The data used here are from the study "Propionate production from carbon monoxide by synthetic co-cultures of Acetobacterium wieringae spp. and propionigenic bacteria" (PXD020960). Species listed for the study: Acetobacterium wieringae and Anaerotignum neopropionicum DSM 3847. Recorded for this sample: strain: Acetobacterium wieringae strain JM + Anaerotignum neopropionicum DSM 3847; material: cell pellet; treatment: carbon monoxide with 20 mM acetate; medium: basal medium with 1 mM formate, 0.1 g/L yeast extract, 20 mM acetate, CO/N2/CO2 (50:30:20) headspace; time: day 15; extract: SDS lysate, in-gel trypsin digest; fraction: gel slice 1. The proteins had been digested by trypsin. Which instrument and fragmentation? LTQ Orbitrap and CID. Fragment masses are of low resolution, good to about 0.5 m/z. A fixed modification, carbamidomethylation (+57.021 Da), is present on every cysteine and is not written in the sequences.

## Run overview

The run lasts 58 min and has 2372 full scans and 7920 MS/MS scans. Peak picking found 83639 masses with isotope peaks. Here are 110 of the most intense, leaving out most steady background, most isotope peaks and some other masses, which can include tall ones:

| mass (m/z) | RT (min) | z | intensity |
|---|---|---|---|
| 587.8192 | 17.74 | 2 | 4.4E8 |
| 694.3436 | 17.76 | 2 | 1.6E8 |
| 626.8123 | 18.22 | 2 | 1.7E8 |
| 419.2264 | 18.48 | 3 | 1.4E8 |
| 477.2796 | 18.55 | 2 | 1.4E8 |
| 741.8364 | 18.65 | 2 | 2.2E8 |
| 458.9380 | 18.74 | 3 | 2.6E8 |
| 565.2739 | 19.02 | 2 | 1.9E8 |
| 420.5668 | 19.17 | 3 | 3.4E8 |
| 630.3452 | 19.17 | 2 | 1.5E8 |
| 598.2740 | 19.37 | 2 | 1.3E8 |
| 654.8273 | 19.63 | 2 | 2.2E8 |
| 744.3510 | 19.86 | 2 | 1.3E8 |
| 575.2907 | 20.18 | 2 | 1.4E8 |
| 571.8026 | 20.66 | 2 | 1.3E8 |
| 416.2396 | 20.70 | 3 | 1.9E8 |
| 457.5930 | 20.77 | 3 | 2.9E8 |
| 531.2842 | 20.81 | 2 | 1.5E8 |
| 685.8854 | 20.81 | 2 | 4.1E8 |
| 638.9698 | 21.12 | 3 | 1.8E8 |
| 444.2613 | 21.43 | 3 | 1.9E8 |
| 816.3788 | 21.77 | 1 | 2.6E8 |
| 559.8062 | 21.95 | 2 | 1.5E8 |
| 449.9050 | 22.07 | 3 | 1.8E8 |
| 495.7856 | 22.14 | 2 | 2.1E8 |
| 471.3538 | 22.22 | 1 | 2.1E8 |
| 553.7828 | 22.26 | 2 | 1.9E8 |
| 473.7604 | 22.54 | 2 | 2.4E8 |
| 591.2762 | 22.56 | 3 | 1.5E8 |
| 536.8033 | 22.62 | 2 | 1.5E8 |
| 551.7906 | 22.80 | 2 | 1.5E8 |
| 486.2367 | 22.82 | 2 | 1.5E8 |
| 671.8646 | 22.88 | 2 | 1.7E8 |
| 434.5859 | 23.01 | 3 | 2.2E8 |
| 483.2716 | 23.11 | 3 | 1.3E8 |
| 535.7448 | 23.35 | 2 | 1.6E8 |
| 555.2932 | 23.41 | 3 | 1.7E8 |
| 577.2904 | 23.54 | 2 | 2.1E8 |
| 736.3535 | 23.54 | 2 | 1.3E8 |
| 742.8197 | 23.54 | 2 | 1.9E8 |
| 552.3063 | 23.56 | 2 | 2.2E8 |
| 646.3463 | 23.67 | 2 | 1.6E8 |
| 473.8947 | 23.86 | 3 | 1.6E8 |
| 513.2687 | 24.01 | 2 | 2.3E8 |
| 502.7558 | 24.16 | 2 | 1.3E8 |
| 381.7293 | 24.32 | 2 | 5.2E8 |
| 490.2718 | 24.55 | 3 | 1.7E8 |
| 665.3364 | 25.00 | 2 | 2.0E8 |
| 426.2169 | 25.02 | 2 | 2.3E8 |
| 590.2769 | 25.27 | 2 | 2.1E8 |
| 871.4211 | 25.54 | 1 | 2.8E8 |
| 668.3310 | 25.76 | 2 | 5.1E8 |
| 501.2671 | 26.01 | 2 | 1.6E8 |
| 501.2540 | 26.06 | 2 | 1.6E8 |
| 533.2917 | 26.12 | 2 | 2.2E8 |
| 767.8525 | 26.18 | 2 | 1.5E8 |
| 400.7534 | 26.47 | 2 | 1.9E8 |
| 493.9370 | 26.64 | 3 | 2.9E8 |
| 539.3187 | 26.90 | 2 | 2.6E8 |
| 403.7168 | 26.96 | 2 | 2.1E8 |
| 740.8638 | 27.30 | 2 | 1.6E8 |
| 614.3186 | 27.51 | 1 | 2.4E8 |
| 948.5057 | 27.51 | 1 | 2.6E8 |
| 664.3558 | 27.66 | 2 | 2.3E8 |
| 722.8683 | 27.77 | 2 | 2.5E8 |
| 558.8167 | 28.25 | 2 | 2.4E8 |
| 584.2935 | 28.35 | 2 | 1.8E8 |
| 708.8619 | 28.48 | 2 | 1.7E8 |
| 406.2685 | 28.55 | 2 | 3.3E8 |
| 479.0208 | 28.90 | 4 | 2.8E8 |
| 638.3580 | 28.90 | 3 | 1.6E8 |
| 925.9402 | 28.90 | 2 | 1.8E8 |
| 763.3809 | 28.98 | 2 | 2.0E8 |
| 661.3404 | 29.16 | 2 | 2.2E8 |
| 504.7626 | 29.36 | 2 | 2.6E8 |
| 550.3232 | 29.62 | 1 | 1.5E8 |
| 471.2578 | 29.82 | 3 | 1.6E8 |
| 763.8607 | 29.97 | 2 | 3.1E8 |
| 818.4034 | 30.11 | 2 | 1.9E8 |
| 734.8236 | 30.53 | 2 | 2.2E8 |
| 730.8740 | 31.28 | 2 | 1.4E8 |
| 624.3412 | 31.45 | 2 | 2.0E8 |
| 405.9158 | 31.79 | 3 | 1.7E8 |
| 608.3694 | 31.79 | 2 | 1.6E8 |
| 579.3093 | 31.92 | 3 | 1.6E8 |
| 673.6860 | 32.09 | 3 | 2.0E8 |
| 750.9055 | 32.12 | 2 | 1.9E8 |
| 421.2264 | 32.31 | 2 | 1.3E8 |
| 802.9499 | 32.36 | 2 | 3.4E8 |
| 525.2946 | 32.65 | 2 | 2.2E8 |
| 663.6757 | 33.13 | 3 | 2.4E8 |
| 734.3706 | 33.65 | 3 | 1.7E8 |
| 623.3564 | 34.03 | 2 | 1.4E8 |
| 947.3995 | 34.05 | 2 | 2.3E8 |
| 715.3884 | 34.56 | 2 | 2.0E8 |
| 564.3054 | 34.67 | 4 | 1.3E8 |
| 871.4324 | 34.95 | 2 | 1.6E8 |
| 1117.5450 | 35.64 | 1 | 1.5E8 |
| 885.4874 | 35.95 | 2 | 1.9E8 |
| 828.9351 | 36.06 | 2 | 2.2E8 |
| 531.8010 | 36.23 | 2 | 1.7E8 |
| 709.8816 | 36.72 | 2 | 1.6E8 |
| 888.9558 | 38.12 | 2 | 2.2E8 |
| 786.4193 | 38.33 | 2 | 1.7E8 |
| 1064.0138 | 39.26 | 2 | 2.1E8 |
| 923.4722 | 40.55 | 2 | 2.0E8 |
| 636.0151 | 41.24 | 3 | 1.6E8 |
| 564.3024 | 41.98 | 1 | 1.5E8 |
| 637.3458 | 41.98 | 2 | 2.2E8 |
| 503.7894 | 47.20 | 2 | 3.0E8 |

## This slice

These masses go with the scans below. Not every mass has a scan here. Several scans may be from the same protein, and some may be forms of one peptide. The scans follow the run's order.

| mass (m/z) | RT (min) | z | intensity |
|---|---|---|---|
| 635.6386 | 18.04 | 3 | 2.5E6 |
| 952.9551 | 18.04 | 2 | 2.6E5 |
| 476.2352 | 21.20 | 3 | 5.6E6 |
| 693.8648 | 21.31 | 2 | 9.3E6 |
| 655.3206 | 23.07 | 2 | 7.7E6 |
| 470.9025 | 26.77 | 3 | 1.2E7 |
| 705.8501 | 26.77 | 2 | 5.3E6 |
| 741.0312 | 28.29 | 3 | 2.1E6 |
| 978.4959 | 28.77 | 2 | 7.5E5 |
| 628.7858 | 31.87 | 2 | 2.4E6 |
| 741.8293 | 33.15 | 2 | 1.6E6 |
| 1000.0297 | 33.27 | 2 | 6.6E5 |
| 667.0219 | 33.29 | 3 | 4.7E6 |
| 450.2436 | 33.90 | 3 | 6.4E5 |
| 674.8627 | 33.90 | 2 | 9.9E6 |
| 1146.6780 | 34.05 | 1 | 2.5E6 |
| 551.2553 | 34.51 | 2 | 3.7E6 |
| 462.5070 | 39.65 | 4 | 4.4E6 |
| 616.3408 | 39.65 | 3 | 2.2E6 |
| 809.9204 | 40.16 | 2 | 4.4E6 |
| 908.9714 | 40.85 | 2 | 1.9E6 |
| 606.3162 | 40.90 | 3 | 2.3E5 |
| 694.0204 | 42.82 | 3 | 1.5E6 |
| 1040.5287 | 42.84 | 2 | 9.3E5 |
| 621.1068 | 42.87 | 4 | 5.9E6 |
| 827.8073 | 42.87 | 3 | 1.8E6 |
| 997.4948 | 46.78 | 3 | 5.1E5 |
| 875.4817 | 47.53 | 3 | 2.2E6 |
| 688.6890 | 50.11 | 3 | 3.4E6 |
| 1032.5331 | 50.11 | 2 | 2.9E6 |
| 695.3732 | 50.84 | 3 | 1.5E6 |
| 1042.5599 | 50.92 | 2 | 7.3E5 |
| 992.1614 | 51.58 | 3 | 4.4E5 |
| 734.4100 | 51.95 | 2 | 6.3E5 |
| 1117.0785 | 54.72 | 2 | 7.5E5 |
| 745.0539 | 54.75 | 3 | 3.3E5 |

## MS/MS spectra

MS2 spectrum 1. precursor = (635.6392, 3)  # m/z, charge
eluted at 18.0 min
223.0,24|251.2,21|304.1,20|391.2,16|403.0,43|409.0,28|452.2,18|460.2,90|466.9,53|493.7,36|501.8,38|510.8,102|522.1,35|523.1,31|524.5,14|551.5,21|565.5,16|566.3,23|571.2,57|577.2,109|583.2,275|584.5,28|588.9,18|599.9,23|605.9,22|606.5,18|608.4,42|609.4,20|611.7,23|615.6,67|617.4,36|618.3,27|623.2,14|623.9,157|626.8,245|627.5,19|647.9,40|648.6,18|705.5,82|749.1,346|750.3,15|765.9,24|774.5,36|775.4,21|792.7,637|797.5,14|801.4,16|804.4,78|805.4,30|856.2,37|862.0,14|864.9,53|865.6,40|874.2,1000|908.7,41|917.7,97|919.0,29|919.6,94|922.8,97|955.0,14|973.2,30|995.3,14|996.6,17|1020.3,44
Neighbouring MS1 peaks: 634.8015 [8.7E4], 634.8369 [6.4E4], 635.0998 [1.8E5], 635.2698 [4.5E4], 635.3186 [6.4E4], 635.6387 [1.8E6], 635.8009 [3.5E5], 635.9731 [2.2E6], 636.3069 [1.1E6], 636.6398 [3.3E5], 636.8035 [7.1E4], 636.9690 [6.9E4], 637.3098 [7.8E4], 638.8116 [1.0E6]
Peaks accounted for:
  608.4 y6
  804.4 y8
  466.9 y9^2+
  566.3 y11^2+
  647.9 y12^2+
  705.5 y13^2+
  749.1 y14^2+
  792.7 y15^2+
  874.2 y16^2+
  917.7 y17^2+
  409.0 b4
  599.9 b11^2+
  583.2 y16^3+ or a6
  609.4 y6 13C
  805.4 y8 13C
Best hit: ASYSSDYAQKPVGSGPYK
Match probability: 99%
Alternatives: none
Source protein: ABC transporter substrate-binding protein (FXB42_09930, A0A5D0WKR7, Acetobacterium wieringae)

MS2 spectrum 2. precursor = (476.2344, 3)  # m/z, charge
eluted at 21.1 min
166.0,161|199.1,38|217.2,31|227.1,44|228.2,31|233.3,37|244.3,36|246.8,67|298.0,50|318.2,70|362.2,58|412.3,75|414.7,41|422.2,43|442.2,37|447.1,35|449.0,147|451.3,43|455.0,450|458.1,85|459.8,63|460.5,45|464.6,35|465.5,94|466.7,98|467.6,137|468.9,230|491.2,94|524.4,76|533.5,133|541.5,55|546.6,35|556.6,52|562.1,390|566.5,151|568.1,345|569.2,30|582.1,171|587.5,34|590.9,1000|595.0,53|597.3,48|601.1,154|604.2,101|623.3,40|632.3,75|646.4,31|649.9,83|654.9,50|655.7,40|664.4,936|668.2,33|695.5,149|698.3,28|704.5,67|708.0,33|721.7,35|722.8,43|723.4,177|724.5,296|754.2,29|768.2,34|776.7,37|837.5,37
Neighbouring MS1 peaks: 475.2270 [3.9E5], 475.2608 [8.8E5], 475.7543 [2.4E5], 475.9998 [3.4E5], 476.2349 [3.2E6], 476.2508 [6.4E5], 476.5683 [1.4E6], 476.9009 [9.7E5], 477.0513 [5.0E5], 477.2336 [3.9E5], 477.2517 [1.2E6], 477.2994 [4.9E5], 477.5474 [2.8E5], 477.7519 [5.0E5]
Peaks accounted for:
  318.2 y3
  465.5 y4
  566.5 y5
  695.5 y6
  412.3 y7^2+
  468.9 y8^2+
  533.5 y9^2+
  590.9 y10^2+
  664.4 y11^2+
  362.2 b3
  491.2 b4
  604.2 b5
  582.1 y10-H2O^2+
Best hit: VM(ox)DELKETFGNK
Match probability: 99%
Alternatives: none
Source protein: Elongation factor G (fusA, A0A5D0WND1, Acetobacterium wieringae)

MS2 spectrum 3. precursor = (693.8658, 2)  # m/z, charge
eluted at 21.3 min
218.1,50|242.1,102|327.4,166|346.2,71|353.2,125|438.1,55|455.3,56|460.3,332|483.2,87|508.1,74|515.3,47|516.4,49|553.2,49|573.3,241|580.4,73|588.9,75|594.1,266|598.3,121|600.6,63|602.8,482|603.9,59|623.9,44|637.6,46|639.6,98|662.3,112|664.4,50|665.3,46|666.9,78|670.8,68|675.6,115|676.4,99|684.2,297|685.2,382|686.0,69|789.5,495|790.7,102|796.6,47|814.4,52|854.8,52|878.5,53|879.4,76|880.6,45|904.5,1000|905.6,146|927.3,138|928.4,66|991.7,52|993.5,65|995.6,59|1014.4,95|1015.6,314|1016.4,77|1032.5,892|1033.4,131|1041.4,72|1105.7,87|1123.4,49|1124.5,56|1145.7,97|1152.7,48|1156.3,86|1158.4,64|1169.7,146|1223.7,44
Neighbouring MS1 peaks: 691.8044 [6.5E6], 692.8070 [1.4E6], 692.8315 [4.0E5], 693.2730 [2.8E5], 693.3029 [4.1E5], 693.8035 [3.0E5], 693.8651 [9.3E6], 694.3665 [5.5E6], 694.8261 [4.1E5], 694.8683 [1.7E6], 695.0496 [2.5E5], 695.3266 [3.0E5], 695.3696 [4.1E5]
Peaks accounted for:
  218.1 y2
  346.2 y3
  460.3 y4
  573.3 y5
  789.5 y7
  904.5 y8
  1032.5 y9
  1145.7 y10
  242.1 b3
  483.2 b5
  598.3 b6
  814.4 b8
  927.3 b9
  1041.4 b10
  1169.7 b11
  1014.4 y9-H2O
  580.4 b6-H2O
  1152.7 b11-NH3
  1223.7 b12-NH3
  327.4 a4
  455.3 a5
  790.7 y7 13C
  905.6 y8 13C
  928.4 b9 13C
  1033.4 y9 13C
Best hit: LGALQDSEINQAK
Match probability: 99%
Alternatives: none
Source protein: Tyrosine--tRNA ligase (tyrS, A0A136WDB7, Anaerotignum neopropionicum)

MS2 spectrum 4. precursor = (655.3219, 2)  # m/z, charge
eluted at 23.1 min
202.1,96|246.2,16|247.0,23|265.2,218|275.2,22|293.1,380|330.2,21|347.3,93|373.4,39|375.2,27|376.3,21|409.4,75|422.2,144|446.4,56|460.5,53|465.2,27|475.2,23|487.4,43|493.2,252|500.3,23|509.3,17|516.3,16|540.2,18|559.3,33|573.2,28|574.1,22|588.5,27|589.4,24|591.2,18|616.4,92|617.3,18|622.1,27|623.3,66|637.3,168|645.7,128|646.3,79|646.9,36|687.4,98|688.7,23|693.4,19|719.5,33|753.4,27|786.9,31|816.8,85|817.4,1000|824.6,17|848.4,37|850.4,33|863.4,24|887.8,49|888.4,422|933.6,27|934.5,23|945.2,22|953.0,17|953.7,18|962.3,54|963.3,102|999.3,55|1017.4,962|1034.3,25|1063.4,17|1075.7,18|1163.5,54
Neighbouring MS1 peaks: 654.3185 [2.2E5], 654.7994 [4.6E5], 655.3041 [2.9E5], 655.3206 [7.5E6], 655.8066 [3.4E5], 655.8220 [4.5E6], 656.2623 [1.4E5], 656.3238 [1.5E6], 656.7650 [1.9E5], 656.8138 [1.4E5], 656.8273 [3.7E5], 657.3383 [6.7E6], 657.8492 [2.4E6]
Peaks accounted for:
  347.3 y3
  817.4 y7
  409.4 y7^2+
  888.4 y8
  1017.4 y9
  293.1 b2
  422.2 b3
  493.2 b4
  850.4 b7
  963.3 b8
  1163.5 b10
  330.2 y3-NH3
  275.2 b2-H2O
  475.2 b4-H2O
  265.2 a2
  465.2 a4
  646.3 p-H2O^2+
Best hit: YEEAPM(ox)IIAEK
Match probability: 99%
Alternatives: none
Source protein: Elongation factor G (fusA, A0A5D0WND1, Acetobacterium wieringae)

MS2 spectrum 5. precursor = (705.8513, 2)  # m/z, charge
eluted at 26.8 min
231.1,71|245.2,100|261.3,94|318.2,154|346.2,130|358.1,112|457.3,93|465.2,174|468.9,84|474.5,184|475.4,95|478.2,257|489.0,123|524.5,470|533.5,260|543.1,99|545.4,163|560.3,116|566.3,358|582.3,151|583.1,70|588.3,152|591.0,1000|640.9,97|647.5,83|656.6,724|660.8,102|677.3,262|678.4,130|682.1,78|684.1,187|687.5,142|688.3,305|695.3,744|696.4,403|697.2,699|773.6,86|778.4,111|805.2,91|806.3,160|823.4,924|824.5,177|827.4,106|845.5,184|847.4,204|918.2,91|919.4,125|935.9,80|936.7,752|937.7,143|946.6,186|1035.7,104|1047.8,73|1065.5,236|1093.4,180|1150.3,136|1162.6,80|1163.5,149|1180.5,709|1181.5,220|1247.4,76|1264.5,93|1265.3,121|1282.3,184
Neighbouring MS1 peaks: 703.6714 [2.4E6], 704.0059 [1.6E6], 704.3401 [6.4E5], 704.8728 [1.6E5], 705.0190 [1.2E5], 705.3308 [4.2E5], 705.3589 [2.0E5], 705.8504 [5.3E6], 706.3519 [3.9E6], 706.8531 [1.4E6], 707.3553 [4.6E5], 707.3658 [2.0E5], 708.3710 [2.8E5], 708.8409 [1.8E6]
Relative to scan 2, the neutral mass is about 15.99 Da lighter. The peaks in common include scan 2's y3, y4, y5, y6, y8^2+, y9^2+ and y10^2+. Moved by the same mass, divided by the ion's charge: scan 2's b3 to 346.2, b5 to 588.3, y11^2+ to 656.6.
Peaks accounted for:
  261.3 y2
  318.2 y3
  465.2 y4
  566.3 y5
  695.3 y6
  823.4 y7
  936.7 y8
  468.9 y8^2+
  1065.5 y9
  533.5 y9^2+
  1180.5 y10
  591.0 y10^2+
  656.6 y11^2+
  231.1 b2
  346.2 b3
  588.3 b5
  845.5 b7
  946.6 b8
  1093.4 b9
  1264.5 b11
  677.3 y6-H2O
  806.3 y7-NH3
  524.5 y9-H2O^2+
  1162.6 y10-H2O
  1163.5 y10-NH3
  457.3 b4-H2O
  827.4 b7-H2O
  1247.4 b11-NH3
  560.3 a5
  697.2 p-H2O^2+
  678.4 y6-H2O 13C
  696.4 y6 13C
  824.5 y7 13C
  937.7 y8 13C
  1181.5 y10 13C
Best hit: VMDELKETFGNK
Match probability: 99%
Alternatives: none
Source protein: Elongation factor G (fusA, A0A5D0WND1, Acetobacterium wieringae)

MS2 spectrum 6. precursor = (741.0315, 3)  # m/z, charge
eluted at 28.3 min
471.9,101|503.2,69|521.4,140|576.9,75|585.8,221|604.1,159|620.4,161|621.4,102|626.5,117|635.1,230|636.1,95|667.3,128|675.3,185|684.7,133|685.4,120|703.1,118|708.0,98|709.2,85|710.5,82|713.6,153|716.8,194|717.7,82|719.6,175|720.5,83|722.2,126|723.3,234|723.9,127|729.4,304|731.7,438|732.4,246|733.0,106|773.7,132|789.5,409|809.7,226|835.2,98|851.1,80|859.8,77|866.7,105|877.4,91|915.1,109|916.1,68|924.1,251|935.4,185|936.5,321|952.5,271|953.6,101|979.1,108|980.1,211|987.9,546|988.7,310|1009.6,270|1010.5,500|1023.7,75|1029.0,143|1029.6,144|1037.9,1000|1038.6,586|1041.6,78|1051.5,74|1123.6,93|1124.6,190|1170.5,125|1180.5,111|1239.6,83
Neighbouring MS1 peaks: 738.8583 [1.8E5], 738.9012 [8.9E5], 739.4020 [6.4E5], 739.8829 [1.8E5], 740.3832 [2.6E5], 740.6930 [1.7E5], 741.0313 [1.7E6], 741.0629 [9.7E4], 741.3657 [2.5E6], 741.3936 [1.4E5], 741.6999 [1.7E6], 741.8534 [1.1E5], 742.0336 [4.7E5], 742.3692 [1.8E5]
Peaks accounted for:
  503.2 y4
  675.3 y6
  789.5 y7
  952.5 y8
  1051.5 y9
  1180.5 y10
  866.7 y15^2+
  987.9 y18^2+
  471.9 b9^2+
  1041.6 b10
  521.4 b10^2+
  1170.5 b11
  585.8 b11^2+
  716.8 b13^2+
  859.8 b16^2+
  924.1 b17^2+
  988.7 b18^2+
  1037.9 b19^2+
  576.9 b11-H2O^2+
  626.5 b12-H2O^2+
  851.1 b16-H2O^2+
  708.0 b13-H2O^2+ or y19^3+
  809.7 b15^2+ or y14^2+
  935.4 y8-NH3 or y17-H2O^2+
  953.6 y8 13C
Best hit: VM(ox)SGVLDHSVEVYNATQEVK
Match probability: 99%
Alternatives: none
Source protein: Elongation factor G (fusA, A0A5D0WND1, Acetobacterium wieringae)

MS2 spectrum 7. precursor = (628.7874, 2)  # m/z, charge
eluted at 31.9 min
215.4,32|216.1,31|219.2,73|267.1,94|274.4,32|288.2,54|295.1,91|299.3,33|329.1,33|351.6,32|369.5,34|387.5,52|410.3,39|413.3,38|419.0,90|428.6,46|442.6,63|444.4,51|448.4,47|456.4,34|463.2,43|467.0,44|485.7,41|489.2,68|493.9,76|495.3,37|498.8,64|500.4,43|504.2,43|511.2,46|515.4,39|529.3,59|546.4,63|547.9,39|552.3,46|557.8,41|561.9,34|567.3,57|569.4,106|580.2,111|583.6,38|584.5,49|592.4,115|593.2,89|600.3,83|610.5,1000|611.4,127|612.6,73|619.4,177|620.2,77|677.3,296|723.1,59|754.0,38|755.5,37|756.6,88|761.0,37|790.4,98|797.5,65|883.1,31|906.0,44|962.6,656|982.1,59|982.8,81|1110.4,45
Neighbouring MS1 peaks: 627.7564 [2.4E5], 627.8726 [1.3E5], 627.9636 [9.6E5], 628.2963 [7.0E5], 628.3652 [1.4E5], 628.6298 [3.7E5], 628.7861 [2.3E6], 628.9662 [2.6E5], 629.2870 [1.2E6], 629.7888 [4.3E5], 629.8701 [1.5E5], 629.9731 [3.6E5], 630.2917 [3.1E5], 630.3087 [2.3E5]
Peaks accounted for:
  489.2 y4
  546.4 y5
  677.3 y6
  790.4 y7
  962.6 y9
  295.1 b2
  580.2 b5
  1110.4 b10
  529.3 y5-NH3
  267.1 a2
  552.3 a5
Best hit: YMGDIMGDINK
Match probability: 50%
Alternatives: YMGDIMGDLNK - 50%
Source protein: Elongation factor G (fusA, A0A5D0WND1, Acetobacterium wieringae)

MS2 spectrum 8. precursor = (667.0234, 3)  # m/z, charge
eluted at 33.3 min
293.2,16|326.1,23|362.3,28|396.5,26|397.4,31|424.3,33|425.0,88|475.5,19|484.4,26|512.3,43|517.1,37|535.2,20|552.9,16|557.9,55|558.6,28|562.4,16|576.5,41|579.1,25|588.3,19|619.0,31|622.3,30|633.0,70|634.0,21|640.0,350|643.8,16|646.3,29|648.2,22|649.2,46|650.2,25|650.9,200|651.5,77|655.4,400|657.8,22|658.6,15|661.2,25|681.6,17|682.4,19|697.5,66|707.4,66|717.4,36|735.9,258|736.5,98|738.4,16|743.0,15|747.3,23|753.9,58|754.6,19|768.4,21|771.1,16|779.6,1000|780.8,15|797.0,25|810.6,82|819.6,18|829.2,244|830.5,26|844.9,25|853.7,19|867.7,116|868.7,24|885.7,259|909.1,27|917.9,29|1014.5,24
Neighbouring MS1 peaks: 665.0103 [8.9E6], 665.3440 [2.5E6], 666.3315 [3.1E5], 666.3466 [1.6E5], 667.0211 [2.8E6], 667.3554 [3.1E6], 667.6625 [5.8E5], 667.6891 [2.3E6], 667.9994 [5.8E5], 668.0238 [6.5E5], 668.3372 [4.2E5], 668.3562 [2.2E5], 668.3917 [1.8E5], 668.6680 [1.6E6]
Peaks accounted for:
  362.3 y3
  717.4 y6
  830.5 y7
  557.9 y9^2+
  622.3 y10^2+
  650.9 y11^2+
  707.4 y12^2+
  735.9 y13^2+
  779.6 y14^2+
  829.2 y15^2+
  885.7 y16^2+
  424.3 b4-H2O
  425.0 b4-NH3
  512.3 b5-NH3
  1014.5 b10-H2O
  810.6 b15-H2O^2+
Best hit: QTLVSGLGEM(ox)HLEIISQK
Match probability: 99%
Alternatives: none
Source protein: Elongation factor G (fusA, A0A5D0WND1, Acetobacterium wieringae)

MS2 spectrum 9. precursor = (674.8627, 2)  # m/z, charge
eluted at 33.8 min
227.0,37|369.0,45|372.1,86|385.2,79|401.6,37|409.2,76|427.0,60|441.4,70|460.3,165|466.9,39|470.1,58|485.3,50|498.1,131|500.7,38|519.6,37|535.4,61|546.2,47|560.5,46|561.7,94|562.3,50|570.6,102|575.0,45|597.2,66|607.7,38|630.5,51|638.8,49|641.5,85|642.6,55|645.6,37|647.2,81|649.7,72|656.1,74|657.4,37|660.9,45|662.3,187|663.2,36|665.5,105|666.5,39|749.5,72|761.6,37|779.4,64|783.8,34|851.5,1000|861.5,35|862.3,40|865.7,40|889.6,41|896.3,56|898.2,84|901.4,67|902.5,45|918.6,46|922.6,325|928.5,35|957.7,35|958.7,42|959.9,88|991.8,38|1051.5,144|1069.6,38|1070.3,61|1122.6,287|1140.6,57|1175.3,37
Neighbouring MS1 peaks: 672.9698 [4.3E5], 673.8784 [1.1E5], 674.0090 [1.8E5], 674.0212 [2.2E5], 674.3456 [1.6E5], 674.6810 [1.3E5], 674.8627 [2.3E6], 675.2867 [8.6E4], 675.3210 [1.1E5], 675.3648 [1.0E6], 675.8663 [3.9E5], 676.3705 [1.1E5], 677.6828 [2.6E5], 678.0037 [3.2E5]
Peaks accounted for:
  441.4 y3
  570.6 y4
  641.5 y5
  851.5 y7
  922.6 y8
  1051.5 y9
  1122.6 y10
  561.7 y10^2+
  498.1 b5
  779.4 b8
  409.2 b4-H2O
  761.6 b8-H2O
Best hit: ILAEAPLAEM(ox)FK
Match probability: 99%
Alternatives: none
Source protein: Elongation factor G (fusA, A0A5D0WND1, Acetobacterium wieringae)

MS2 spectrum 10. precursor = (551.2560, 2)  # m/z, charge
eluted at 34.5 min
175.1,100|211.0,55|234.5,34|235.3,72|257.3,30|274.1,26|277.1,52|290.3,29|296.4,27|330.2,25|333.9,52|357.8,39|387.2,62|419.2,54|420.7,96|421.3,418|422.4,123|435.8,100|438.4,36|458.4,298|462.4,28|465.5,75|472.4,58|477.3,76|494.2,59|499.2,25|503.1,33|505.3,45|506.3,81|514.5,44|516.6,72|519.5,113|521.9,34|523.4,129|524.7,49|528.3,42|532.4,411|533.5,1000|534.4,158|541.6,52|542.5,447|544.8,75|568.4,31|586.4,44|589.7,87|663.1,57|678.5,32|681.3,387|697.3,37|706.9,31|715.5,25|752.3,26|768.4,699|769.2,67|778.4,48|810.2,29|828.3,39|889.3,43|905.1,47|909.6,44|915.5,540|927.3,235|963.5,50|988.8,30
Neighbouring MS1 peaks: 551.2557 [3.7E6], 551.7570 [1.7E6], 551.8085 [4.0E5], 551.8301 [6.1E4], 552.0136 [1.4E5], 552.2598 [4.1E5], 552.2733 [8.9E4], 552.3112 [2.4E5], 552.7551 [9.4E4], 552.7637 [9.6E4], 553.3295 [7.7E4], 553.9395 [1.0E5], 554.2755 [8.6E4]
Peaks accounted for:
  175.1 y1
  274.1 y2
  421.3 y3
  681.3 y5
  768.4 y6
  915.5 y7
  458.4 y7^2+
  828.3 b7
  927.3 b8
  542.5 p-H2O^2+
  422.4 y3 13C
  769.2 y6 13C
Best hit: GEFSMEFVR
Match probability: 99%
Alternatives: none
Source protein: Elongation factor G (fusA, A0A5D0WND1, Acetobacterium wieringae)

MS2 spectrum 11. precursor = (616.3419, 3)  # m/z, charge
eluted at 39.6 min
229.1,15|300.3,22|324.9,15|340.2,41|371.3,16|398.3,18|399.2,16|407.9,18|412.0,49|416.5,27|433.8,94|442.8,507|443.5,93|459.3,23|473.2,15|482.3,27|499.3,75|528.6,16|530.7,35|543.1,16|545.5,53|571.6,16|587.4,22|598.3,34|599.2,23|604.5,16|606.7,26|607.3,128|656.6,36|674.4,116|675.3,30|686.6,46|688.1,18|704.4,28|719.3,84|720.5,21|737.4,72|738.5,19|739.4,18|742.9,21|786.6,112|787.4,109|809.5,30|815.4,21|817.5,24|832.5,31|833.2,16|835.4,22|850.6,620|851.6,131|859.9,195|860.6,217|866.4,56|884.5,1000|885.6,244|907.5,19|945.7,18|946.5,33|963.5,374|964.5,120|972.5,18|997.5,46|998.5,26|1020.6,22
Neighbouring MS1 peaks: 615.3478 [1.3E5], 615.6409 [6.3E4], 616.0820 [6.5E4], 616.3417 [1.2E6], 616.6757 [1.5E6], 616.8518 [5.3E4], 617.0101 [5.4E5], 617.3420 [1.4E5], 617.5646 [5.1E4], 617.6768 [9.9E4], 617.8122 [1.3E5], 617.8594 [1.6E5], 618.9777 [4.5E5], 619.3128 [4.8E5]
Peaks accounted for:
  674.4 y6
  884.5 y8
  442.8 y8^2+
  997.5 y9
  499.3 y9^2+
  686.6 y13^2+
  742.9 y14^2+
  786.6 y15^2+
  859.9 y16^2+
  737.4 b7
  850.6 b8
  963.5 b9
  482.3 b9^2+
  587.4 b11^2+
  433.8 y8-H2O^2+
  459.3 b4-NH3
  719.3 b7-H2O
  832.5 b8-H2O
  675.3 y6 13C
  738.5 b7 13C
  851.6 b8 13C
  885.6 y8 13C
  964.5 b9 13C
  998.5 y9 13C
Best hit: KFSISSSIIPLEFGGHK
Match probability: 99%
Alternatives: none
Source protein: Elongation factor G (fusA, A0A5D0WND1, Acetobacterium wieringae)

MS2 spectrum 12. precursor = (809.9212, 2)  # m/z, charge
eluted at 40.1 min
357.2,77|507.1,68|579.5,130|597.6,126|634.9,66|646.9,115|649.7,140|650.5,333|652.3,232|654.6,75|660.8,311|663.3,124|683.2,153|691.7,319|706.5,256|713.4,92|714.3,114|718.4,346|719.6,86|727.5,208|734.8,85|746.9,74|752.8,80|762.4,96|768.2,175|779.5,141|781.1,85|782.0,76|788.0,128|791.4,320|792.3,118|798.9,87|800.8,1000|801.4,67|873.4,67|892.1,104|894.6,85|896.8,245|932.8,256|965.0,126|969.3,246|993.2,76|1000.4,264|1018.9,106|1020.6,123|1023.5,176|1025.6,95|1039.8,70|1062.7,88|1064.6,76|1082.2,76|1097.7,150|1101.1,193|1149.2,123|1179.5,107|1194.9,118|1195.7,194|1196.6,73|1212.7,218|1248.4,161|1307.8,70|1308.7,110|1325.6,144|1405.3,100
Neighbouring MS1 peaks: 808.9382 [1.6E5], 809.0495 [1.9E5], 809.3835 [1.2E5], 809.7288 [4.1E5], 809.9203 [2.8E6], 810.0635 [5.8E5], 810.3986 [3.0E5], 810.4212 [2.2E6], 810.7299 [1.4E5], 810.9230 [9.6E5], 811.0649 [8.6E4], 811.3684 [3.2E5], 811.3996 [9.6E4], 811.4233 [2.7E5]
Peaks accounted for:
  579.5 y6
  650.5 y7
  779.5 y8
  1020.6 y10
  727.5 b6
  1097.7 b10
  1212.7 b11
  1325.6 b12
  1195.7 b11-NH3
  1307.8 b12-H2O
  1308.7 b12-NH3
  800.8 p-H2O^2+
  1196.6 b11-NH3 13C
Best hit: QIEVEKLEAGDIGAF
Match probability: 99%
Alternatives: none
Source protein: Elongation factor G (fusA, A0A5D0WND1, Acetobacterium wieringae)

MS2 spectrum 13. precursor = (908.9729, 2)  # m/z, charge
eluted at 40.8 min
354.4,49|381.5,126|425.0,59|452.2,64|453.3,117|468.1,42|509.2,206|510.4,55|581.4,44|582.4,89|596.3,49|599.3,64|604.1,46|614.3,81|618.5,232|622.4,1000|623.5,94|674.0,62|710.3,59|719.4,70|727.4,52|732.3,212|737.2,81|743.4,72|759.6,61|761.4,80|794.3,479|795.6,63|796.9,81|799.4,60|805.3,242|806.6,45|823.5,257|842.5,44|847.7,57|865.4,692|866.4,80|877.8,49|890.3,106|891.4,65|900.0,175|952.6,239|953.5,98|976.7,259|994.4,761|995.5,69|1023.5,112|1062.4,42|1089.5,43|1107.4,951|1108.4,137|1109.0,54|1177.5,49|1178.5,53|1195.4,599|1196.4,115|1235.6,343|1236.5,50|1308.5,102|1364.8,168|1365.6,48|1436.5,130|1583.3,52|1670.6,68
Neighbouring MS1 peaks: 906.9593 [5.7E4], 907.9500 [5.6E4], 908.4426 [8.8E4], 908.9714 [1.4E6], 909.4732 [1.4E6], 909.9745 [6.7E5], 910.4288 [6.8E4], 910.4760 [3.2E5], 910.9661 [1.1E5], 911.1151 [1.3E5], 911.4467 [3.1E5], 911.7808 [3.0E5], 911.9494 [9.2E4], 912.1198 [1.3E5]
Peaks accounted for:
  381.5 y3
  452.2 y4
  509.2 y5
  622.4 y6
  737.2 y7
  794.3 y8
  865.4 y9
  994.4 y10
  1107.4 y11
  1235.6 y12
  618.5 y12^2+
  1364.8 y13
  732.3 y14^2+
  796.9 y15^2+
  354.4 b3
  453.3 b4
  582.4 b5
  710.3 b6
  823.5 b7
  952.6 b8
  1023.5 b9
  1195.4 b11
  1308.5 b12
  1436.5 b14
  1670.6 b16
  719.4 y7-H2O
  1089.5 y11-H2O
  805.3 b7-H2O
  1062.4 b10-H2O
  1177.5 b11-H2O
  1178.5 b11-NH3
  795.6 a7
  900.0 p-H2O^2+
  510.4 y5 13C
  623.5 y6 13C
  866.4 y9 13C
  953.5 b8 13C
  1108.4 y11 13C
  1196.4 b11 13C
  1236.5 y12 13C
Best hit: (pyro)-QIEVEKLEAGDIGAFSK
Match probability: 99%
Alternatives: none
Source protein: Elongation factor G (fusA, A0A5D0WND1, Acetobacterium wieringae)

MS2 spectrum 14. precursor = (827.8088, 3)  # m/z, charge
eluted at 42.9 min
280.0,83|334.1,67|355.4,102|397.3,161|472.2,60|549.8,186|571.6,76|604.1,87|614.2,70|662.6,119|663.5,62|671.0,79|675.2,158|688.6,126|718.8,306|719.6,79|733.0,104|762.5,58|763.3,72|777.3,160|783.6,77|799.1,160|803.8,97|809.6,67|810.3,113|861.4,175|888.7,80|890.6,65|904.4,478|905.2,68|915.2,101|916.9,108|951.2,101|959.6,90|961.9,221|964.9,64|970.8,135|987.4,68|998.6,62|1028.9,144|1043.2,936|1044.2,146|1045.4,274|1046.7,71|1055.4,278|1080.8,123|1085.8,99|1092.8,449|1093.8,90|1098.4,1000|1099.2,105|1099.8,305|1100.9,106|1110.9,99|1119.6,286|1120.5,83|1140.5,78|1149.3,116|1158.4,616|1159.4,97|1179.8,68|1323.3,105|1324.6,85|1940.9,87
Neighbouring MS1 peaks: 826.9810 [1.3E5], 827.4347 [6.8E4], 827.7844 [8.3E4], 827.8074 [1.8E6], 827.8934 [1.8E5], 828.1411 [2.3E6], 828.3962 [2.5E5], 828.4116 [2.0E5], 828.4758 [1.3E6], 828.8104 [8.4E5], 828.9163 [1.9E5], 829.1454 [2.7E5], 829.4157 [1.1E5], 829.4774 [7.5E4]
Peaks accounted for:
  1098.4 y10
  549.8 y10^2+
  614.2 y11^2+
  662.6 y12^2+
  718.8 y13^2+
  783.6 y14^2+
  904.4 y16^2+
  961.9 y17^2+
  1043.2 y18^2+
  1092.8 y19^2+
  1149.3 y20^2+
  397.3 b4
  675.2 b6
  1045.4 b9
  1158.4 b10
  998.6 b18^2+
  1055.4 b19^2+
  1119.6 b20^2+
  280.0 b3-H2O
  1110.9 b20-NH3^2+ or b20-H2O^2+
  1159.4 b10 13C
Best hit: SPIVYDKIELPKPIISMAIEPK
Match probability: 99%
Alternatives: none
Source protein: Elongation factor G (fusA, A0A5D0WND1, Acetobacterium wieringae)

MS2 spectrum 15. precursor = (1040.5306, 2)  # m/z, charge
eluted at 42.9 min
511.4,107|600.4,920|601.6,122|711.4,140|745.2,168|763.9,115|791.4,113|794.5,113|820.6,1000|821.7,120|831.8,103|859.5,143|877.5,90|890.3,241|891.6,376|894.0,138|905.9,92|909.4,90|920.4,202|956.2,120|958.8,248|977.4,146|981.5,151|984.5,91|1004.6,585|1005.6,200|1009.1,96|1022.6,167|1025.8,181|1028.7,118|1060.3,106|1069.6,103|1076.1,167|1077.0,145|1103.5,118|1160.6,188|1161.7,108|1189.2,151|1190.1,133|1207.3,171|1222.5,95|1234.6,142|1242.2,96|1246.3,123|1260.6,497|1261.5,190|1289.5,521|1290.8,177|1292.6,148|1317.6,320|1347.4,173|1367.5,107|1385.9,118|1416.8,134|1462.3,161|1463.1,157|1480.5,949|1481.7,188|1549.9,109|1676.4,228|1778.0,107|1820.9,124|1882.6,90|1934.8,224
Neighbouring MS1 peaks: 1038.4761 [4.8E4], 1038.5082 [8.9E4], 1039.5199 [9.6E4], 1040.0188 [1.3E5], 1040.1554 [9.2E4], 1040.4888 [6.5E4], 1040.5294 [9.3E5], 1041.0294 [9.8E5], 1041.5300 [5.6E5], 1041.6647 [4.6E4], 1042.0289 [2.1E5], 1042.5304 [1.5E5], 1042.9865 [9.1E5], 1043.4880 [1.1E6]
Peaks accounted for:
  600.4 y6
  820.6 y8
  891.6 y9
  1004.6 y10
  1103.5 y11
  1160.6 y12
  1289.5 y13
  1549.9 y15
  791.4 b7
  920.4 b8
  977.4 b9
  1260.6 b12
  1317.6 b13
  1480.5 b14
  1778.0 b17
  601.6 y6 13C
  821.7 y8 13C
  1005.6 y10 13C
  1161.7 y12 13C
  1261.5 b12 13C
Best hit: GLEACM(ox)IEGVLAGYPVTGVK
Match probability: 99%
Alternatives: none
Source protein: Elongation factor G (fusA, A0A5D0WND1, Acetobacterium wieringae)

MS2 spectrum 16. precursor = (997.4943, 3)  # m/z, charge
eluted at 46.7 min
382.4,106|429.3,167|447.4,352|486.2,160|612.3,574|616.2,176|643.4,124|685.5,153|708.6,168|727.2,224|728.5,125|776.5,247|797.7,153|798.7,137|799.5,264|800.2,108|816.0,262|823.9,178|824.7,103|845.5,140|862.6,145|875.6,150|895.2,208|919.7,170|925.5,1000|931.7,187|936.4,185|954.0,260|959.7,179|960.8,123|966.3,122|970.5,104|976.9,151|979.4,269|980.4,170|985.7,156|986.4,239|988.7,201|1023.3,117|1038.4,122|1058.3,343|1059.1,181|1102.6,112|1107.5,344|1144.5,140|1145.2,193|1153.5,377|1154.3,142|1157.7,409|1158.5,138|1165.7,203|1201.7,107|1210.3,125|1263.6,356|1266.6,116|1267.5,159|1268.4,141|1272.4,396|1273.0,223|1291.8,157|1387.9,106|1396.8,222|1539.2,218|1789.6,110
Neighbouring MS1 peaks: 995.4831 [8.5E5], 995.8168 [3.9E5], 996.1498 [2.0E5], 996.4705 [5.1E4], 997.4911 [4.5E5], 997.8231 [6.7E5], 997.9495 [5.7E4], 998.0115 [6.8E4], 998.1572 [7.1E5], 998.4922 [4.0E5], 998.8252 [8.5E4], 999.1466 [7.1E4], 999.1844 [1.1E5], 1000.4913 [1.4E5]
Peaks accounted for:
  447.4 y4
  776.5 y7
  875.6 y8
  988.7 y9
  1102.6 y10
  1201.7 y11
  845.5 y16^2+
  1153.5 y22^2+
  1210.3 y23^2+
  1396.8 y26^2+
  685.5 b6
  1058.3 b20^2+
  1165.7 b22^2+
  1272.4 b24^2+
  643.4 y6-H2O
  1387.9 y26-H2O^2+
  1263.6 b24-H2O^2+
Best hit: VVPFELPM(ox)GEGEAM(ox)NGVVNIVDLTGSQR
Match probability: 90%
Alternatives: none
Source protein: Elongation factor G (fusA, A0A5D0WND1, Acetobacterium wieringae)

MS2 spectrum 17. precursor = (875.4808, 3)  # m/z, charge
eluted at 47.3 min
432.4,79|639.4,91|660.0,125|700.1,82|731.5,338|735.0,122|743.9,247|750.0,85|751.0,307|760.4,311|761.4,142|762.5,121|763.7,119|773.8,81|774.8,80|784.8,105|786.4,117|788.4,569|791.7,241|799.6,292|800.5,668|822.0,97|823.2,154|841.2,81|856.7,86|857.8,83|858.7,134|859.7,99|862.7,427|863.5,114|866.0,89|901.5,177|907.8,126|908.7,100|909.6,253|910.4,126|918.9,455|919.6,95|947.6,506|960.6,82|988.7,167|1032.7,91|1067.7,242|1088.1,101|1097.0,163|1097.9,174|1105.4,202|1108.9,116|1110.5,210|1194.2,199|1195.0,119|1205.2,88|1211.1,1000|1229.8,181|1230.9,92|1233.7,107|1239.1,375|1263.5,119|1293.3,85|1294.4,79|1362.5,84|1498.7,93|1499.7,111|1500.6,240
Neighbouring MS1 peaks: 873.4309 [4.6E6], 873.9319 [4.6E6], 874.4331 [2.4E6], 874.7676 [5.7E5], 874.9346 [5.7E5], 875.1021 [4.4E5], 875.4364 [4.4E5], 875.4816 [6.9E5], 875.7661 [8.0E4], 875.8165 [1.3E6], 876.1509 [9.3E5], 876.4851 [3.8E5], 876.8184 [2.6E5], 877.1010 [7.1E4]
Peaks accounted for:
  432.4 y4
  731.5 y7
  788.4 y8
  901.5 y9
  1105.4 y11
  1233.7 y12
  760.4 b14^2+
  862.7 b16^2+
  918.9 b17^2+
  947.6 b18^2+
  1032.7 b20^2+
  1097.0 b21^2+
  1211.1 b23^2+
  1088.1 b21-H2O^2+
  1263.5 y24^2+ or b12
Best hit: VIAEKIDPVQAVQQGFIGGIEEVGK
Match probability: 90%
Alternatives: none
Source protein: Dimethylamine corrinoid protein 3 (FXB42_14340, A0A5D0WJM9, Acetobacterium wieringae)

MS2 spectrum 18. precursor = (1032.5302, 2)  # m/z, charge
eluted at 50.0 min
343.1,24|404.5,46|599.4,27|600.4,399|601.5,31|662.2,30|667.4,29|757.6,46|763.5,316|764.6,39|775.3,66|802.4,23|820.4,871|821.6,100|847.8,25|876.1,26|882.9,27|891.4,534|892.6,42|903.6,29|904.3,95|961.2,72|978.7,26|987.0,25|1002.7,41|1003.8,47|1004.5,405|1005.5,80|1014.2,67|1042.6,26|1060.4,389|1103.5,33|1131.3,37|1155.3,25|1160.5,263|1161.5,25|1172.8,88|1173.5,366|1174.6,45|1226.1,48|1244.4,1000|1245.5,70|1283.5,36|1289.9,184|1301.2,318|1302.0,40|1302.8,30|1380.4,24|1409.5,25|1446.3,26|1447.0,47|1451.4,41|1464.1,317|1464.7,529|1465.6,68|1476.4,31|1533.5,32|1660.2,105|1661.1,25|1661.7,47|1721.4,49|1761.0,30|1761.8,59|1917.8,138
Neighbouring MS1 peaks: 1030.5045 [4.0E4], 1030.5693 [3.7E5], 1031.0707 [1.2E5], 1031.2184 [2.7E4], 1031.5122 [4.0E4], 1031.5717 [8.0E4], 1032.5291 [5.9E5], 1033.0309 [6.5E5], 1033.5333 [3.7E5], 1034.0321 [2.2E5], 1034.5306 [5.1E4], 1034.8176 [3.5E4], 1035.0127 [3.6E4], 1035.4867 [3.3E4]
Against scan 15, this peptide measures about 16.00 Da lighter. Recurring here: scan 15's y6, y8, y9, y10, y11, y12 and y13. Moved by the same mass: scan 15's b7 to 775.3, b8 to 904.3, b9 to 961.2, b12 to 1244.4, b13 to 1301.2.
Peaks accounted for:
  600.4 y6
  763.5 y7
  820.4 y8
  891.4 y9
  1004.5 y10
  1103.5 y11
  1160.5 y12
  1289.9 y13
  882.9 y17^2+
  662.2 b6
  775.3 b7
  904.3 b8
  961.2 b9
  1060.4 b10
  1173.5 b11
  1244.4 b12
  1301.2 b13
  1464.7 b14
  1761.8 b17
  1917.8 b19
  802.4 y8-H2O
  1283.5 b13-H2O
  343.1 a4
  601.5 y6 13C
  764.6 y7 13C
  821.6 y8 13C
  892.6 y9 13C
  1005.5 y10 13C
  1161.5 y12 13C
  1174.6 b11 13C
  1245.5 b12 13C
  1465.6 b14 13C
Best hit: GLEACMIEGVLAGYPVTGVK
Match probability: 99%
Alternatives: none
Source protein: Elongation factor G (fusA, A0A5D0WND1, Acetobacterium wieringae)

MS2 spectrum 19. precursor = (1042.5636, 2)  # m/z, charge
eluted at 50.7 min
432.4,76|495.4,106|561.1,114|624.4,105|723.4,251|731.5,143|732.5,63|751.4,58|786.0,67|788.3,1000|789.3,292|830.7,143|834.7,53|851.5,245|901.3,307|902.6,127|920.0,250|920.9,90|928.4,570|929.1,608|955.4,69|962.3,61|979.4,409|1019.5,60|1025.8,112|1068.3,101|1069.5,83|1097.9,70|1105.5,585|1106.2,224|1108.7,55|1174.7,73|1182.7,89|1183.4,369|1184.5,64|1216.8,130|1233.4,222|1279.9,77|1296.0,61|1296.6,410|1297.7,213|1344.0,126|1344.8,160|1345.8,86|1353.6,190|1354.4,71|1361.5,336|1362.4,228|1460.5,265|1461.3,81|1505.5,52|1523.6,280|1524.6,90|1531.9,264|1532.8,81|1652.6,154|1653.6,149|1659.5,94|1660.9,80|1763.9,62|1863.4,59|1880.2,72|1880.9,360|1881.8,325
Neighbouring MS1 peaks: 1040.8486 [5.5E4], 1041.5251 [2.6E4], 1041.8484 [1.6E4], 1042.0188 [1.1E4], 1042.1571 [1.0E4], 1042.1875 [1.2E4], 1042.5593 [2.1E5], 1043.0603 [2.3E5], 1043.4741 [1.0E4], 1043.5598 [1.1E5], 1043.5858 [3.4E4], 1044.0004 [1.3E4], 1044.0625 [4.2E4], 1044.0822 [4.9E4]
Compared with scan 17, this peptide measures about 540.31 Da lighter. Recurring here: that scan's y8, y9, y11 and y12.
Peaks accounted for:
  561.1 y5
  788.3 y8
  901.3 y9
  1105.5 y11
  1233.4 y12
  1361.5 y13
  1460.5 y14
  1659.5 y16
  830.7 y16^2+
  928.4 y18^2+
  624.4 b6
  723.4 b7
  851.5 b8
  979.4 b9
  1183.4 b11
  1296.6 b12
  1353.6 b13
  1523.6 b15
  1652.6 b16
  1880.9 b18
  962.3 b9-NH3
  1019.5 b10-NH3
  1505.5 b15-H2O
  1763.9 b17-H2O
  789.3 y8 13C
  1184.5 b11 13C
  1297.7 b12 13C
  1362.4 y13 13C
  1461.3 y14 13C
  1524.6 b15 13C
  1653.6 b16 13C
  1881.8 b18 13C
Best hit: IDPVQAVQQGFIGGIEEVGK
Match probability: 90%
Alternatives: none
Source protein: Dimethylamine corrinoid protein 3 (FXB42_14340, A0A5D0WJM9, Acetobacterium wieringae)

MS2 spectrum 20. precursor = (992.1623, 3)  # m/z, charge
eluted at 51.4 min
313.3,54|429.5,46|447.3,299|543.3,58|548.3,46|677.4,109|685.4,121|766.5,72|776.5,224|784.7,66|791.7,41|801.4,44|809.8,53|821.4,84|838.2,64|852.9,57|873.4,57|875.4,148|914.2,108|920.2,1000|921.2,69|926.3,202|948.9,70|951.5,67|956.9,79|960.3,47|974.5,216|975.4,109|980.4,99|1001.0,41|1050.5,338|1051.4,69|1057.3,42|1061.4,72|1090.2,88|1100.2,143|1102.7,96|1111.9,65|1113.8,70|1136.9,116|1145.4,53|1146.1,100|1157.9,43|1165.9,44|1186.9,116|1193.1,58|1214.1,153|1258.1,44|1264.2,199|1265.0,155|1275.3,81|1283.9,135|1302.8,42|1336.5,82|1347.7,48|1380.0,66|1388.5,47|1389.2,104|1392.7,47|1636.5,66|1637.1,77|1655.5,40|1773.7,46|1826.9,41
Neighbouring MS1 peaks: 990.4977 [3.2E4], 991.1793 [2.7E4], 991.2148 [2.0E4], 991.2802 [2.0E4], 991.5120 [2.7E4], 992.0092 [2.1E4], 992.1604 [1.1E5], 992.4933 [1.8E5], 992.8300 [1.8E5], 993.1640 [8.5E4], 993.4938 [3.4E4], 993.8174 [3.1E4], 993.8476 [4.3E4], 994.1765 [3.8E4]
Relative to scan 16, this peptide measures about 16.00 Da lighter. Recurring here: that scan's b6, y4, y7, y8 and y10. Shifted by that mass, divided by the ion's charge: that scan's b20^2+ to 1050.5.
Peaks accounted for:
  447.3 y4
  548.3 y5
  776.5 y7
  875.4 y8
  1102.7 y10
  685.4 b6
  1050.5 b20^2+
  1100.2 b21^2+
  1214.1 b23^2+
  1336.5 b26^2+
  1193.1 y23-H2O^2+
Best hit: VVPFELPMGEGEAM(ox)NGVVNIVDLTGSQR
Match probability: 65%
Alternatives: VVPFELPM(ox)GEGEAMNGVVNIVDLTGSQR - 25%
Source protein: Elongation factor G (fusA, A0A5D0WND1, Acetobacterium wieringae)

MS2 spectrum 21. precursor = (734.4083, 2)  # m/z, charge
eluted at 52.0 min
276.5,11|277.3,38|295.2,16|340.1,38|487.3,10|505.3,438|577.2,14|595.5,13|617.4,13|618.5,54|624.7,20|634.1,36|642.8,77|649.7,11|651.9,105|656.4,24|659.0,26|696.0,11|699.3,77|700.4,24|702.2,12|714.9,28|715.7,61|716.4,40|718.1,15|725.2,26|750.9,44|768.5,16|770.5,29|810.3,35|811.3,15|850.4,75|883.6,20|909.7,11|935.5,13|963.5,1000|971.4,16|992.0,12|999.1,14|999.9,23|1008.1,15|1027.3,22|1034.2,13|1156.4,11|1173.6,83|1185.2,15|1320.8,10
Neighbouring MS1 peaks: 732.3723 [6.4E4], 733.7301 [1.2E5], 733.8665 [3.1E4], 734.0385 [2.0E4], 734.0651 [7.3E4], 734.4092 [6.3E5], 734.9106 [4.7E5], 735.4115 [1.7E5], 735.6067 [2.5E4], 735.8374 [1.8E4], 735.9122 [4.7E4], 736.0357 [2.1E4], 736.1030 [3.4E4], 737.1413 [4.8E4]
Compared with scan 11, the neutral mass is about 379.20 Da lighter. Shared peaks include that scan's b8 and b9. Moved by the same mass: that scan's y8 to 505.3 (y4 here), y9 to 618.5 (y5 here).
Peaks accounted for:
  505.3 y4
  618.5 y5
  850.4 b8
  963.5 b9
  1173.6 b11
  651.9 b12^2+
  277.3 y2-H2O
Best hit: KFSISSSIIPLEF
Match probability: 80%
Alternatives: none
Source protein: Elongation factor G (fusA, A0A5D0WND1, Acetobacterium wieringae), if the peptide is right

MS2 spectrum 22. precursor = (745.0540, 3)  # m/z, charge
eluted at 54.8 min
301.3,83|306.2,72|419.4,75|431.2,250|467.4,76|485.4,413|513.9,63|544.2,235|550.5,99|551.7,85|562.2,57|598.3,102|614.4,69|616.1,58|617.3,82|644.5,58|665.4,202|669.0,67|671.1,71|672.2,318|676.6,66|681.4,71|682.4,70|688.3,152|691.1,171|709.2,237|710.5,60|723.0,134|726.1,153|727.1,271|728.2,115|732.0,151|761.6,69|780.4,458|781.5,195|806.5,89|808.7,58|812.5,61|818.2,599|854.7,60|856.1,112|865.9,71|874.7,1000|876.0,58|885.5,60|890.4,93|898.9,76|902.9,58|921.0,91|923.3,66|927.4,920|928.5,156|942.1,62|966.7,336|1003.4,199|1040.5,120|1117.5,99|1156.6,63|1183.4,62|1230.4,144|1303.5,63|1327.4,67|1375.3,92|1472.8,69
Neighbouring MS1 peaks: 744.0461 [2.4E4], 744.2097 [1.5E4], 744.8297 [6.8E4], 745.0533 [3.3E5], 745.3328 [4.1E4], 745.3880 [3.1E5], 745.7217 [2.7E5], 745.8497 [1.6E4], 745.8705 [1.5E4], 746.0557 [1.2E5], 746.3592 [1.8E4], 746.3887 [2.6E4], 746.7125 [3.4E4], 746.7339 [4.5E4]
Peaks accounted for:
  485.4 y5
  598.3 y6
  890.4 y8
  614.4 b6
  727.1 b7
  856.1 b8
  1117.5 b10
  1230.4 b11
  672.2 b12^2+
  1472.8 b13
  818.2 b14^2+
  874.7 b15^2+
  923.3 b16^2+
  966.7 b17^2+
  709.2 b7-H2O
  865.9 b15-H2O^2+
  1003.4 y9 or y18^2+
  728.2 b7 13C
Best hit: NIGVETLENM(ox)IIEYLPSPGK
Match probability: 99%
Alternatives: none
Source protein: Elongation factor G (fusA, A0A5D0WND1, Acetobacterium wieringae)

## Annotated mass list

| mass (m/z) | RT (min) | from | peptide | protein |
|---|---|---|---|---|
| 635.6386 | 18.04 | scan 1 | ASYSSDYAQKPVGSGPYK | ABC transporter substrate-binding protein (A0A5D0WKR7) |
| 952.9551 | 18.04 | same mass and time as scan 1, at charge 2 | ASYSSDYAQKPVGSGPYK | ABC transporter substrate-binding protein (A0A5D0WKR7) |
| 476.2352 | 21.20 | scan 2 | VM(ox)DELKETFGNK | fusA |
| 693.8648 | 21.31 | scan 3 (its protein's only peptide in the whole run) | LGALQDSEINQAK | tyrS (rests on one peptide) |
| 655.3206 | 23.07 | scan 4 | YEEAPM(ox)IIAEK | fusA |
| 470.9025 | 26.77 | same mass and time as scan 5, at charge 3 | VMDELKETFGNK | fusA |
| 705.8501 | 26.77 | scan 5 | VMDELKETFGNK | fusA |
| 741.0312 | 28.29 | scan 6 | VM(ox)SGVLDHSVEVYNATQEVK | fusA |
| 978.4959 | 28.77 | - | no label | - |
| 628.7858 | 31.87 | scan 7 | YMGDIMGDINK (I or L uncertain) | fusA |
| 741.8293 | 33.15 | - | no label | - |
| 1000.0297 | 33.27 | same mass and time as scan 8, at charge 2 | QTLVSGLGEM(ox)HLEIISQK | fusA |
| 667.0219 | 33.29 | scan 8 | QTLVSGLGEM(ox)HLEIISQK | fusA |
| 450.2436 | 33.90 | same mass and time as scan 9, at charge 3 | ILAEAPLAEM(ox)FK | fusA |
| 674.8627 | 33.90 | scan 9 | ILAEAPLAEM(ox)FK | fusA |
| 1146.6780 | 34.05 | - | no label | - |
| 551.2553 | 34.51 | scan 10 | GEFSMEFVR | fusA |
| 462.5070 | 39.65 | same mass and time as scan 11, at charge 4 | KFSISSSIIPLEFGGHK | fusA |
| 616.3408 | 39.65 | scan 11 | KFSISSSIIPLEFGGHK | fusA |
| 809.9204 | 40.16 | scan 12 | QIEVEKLEAGDIGAF | fusA |
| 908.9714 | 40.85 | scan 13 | (pyro)-QIEVEKLEAGDIGAFSK | fusA |
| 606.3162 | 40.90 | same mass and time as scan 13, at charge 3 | (pyro)-QIEVEKLEAGDIGAFSK | fusA |
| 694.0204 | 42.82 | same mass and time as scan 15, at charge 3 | GLEACM(ox)IEGVLAGYPVTGVK | fusA |
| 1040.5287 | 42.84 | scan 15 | GLEACM(ox)IEGVLAGYPVTGVK | fusA |
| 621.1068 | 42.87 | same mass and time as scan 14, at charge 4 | SPIVYDKIELPKPIISMAIEPK | fusA |
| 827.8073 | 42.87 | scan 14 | SPIVYDKIELPKPIISMAIEPK | fusA |
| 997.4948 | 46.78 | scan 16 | VVPFELPM(ox)GEGEAM(ox)NGVVNIVDLTGSQR | fusA |
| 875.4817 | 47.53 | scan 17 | VIAEKIDPVQAVQQGFIGGIEEVGK | Dimethylamine corrinoid protein 3 (A0A5D0WJM9) |
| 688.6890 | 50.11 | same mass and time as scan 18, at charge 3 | GLEACMIEGVLAGYPVTGVK | fusA |
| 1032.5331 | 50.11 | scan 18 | GLEACMIEGVLAGYPVTGVK | fusA |
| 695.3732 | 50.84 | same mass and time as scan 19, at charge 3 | IDPVQAVQQGFIGGIEEVGK | Dimethylamine corrinoid protein 3 (A0A5D0WJM9) |
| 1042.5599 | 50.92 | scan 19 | IDPVQAVQQGFIGGIEEVGK | Dimethylamine corrinoid protein 3 (A0A5D0WJM9) |
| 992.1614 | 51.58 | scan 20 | VVPFELPMGEGEAM(ox)NGVVNIVDLTGSQR (site uncertain) | fusA |
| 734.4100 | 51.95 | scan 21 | KFSISSSIIPLEF (uncertain) | fusA, if the peptide is right |
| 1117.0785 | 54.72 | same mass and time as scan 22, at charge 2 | NIGVETLENM(ox)IIEYLPSPGK | fusA |
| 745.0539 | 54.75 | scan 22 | NIGVETLENM(ox)IIEYLPSPGK | fusA |

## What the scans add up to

- Scans 2, 4, 5, 6, 7, 8, 9, 10, 11, 12, 13, 14, 15, 16, 18, 20 and 22: 14 peptides of Elongation factor G (fusA, A0A5D0WND1, Acetobacterium wieringae). These scans cover residues 59-75, 146-185, 260-279, 325-344, 358-374, 389-410, 442-459, 540-559, 611-621, 639-650 and 663-682 of its 693 residues. Scan 21 may belong here too.
- Scans 17 and 19: 2 peptides of Dimethylamine corrinoid protein 3 (FXB42_14340, A0A5D0WJM9, Acetobacterium wieringae). These scans cover residues 27-51 of its 215 residues.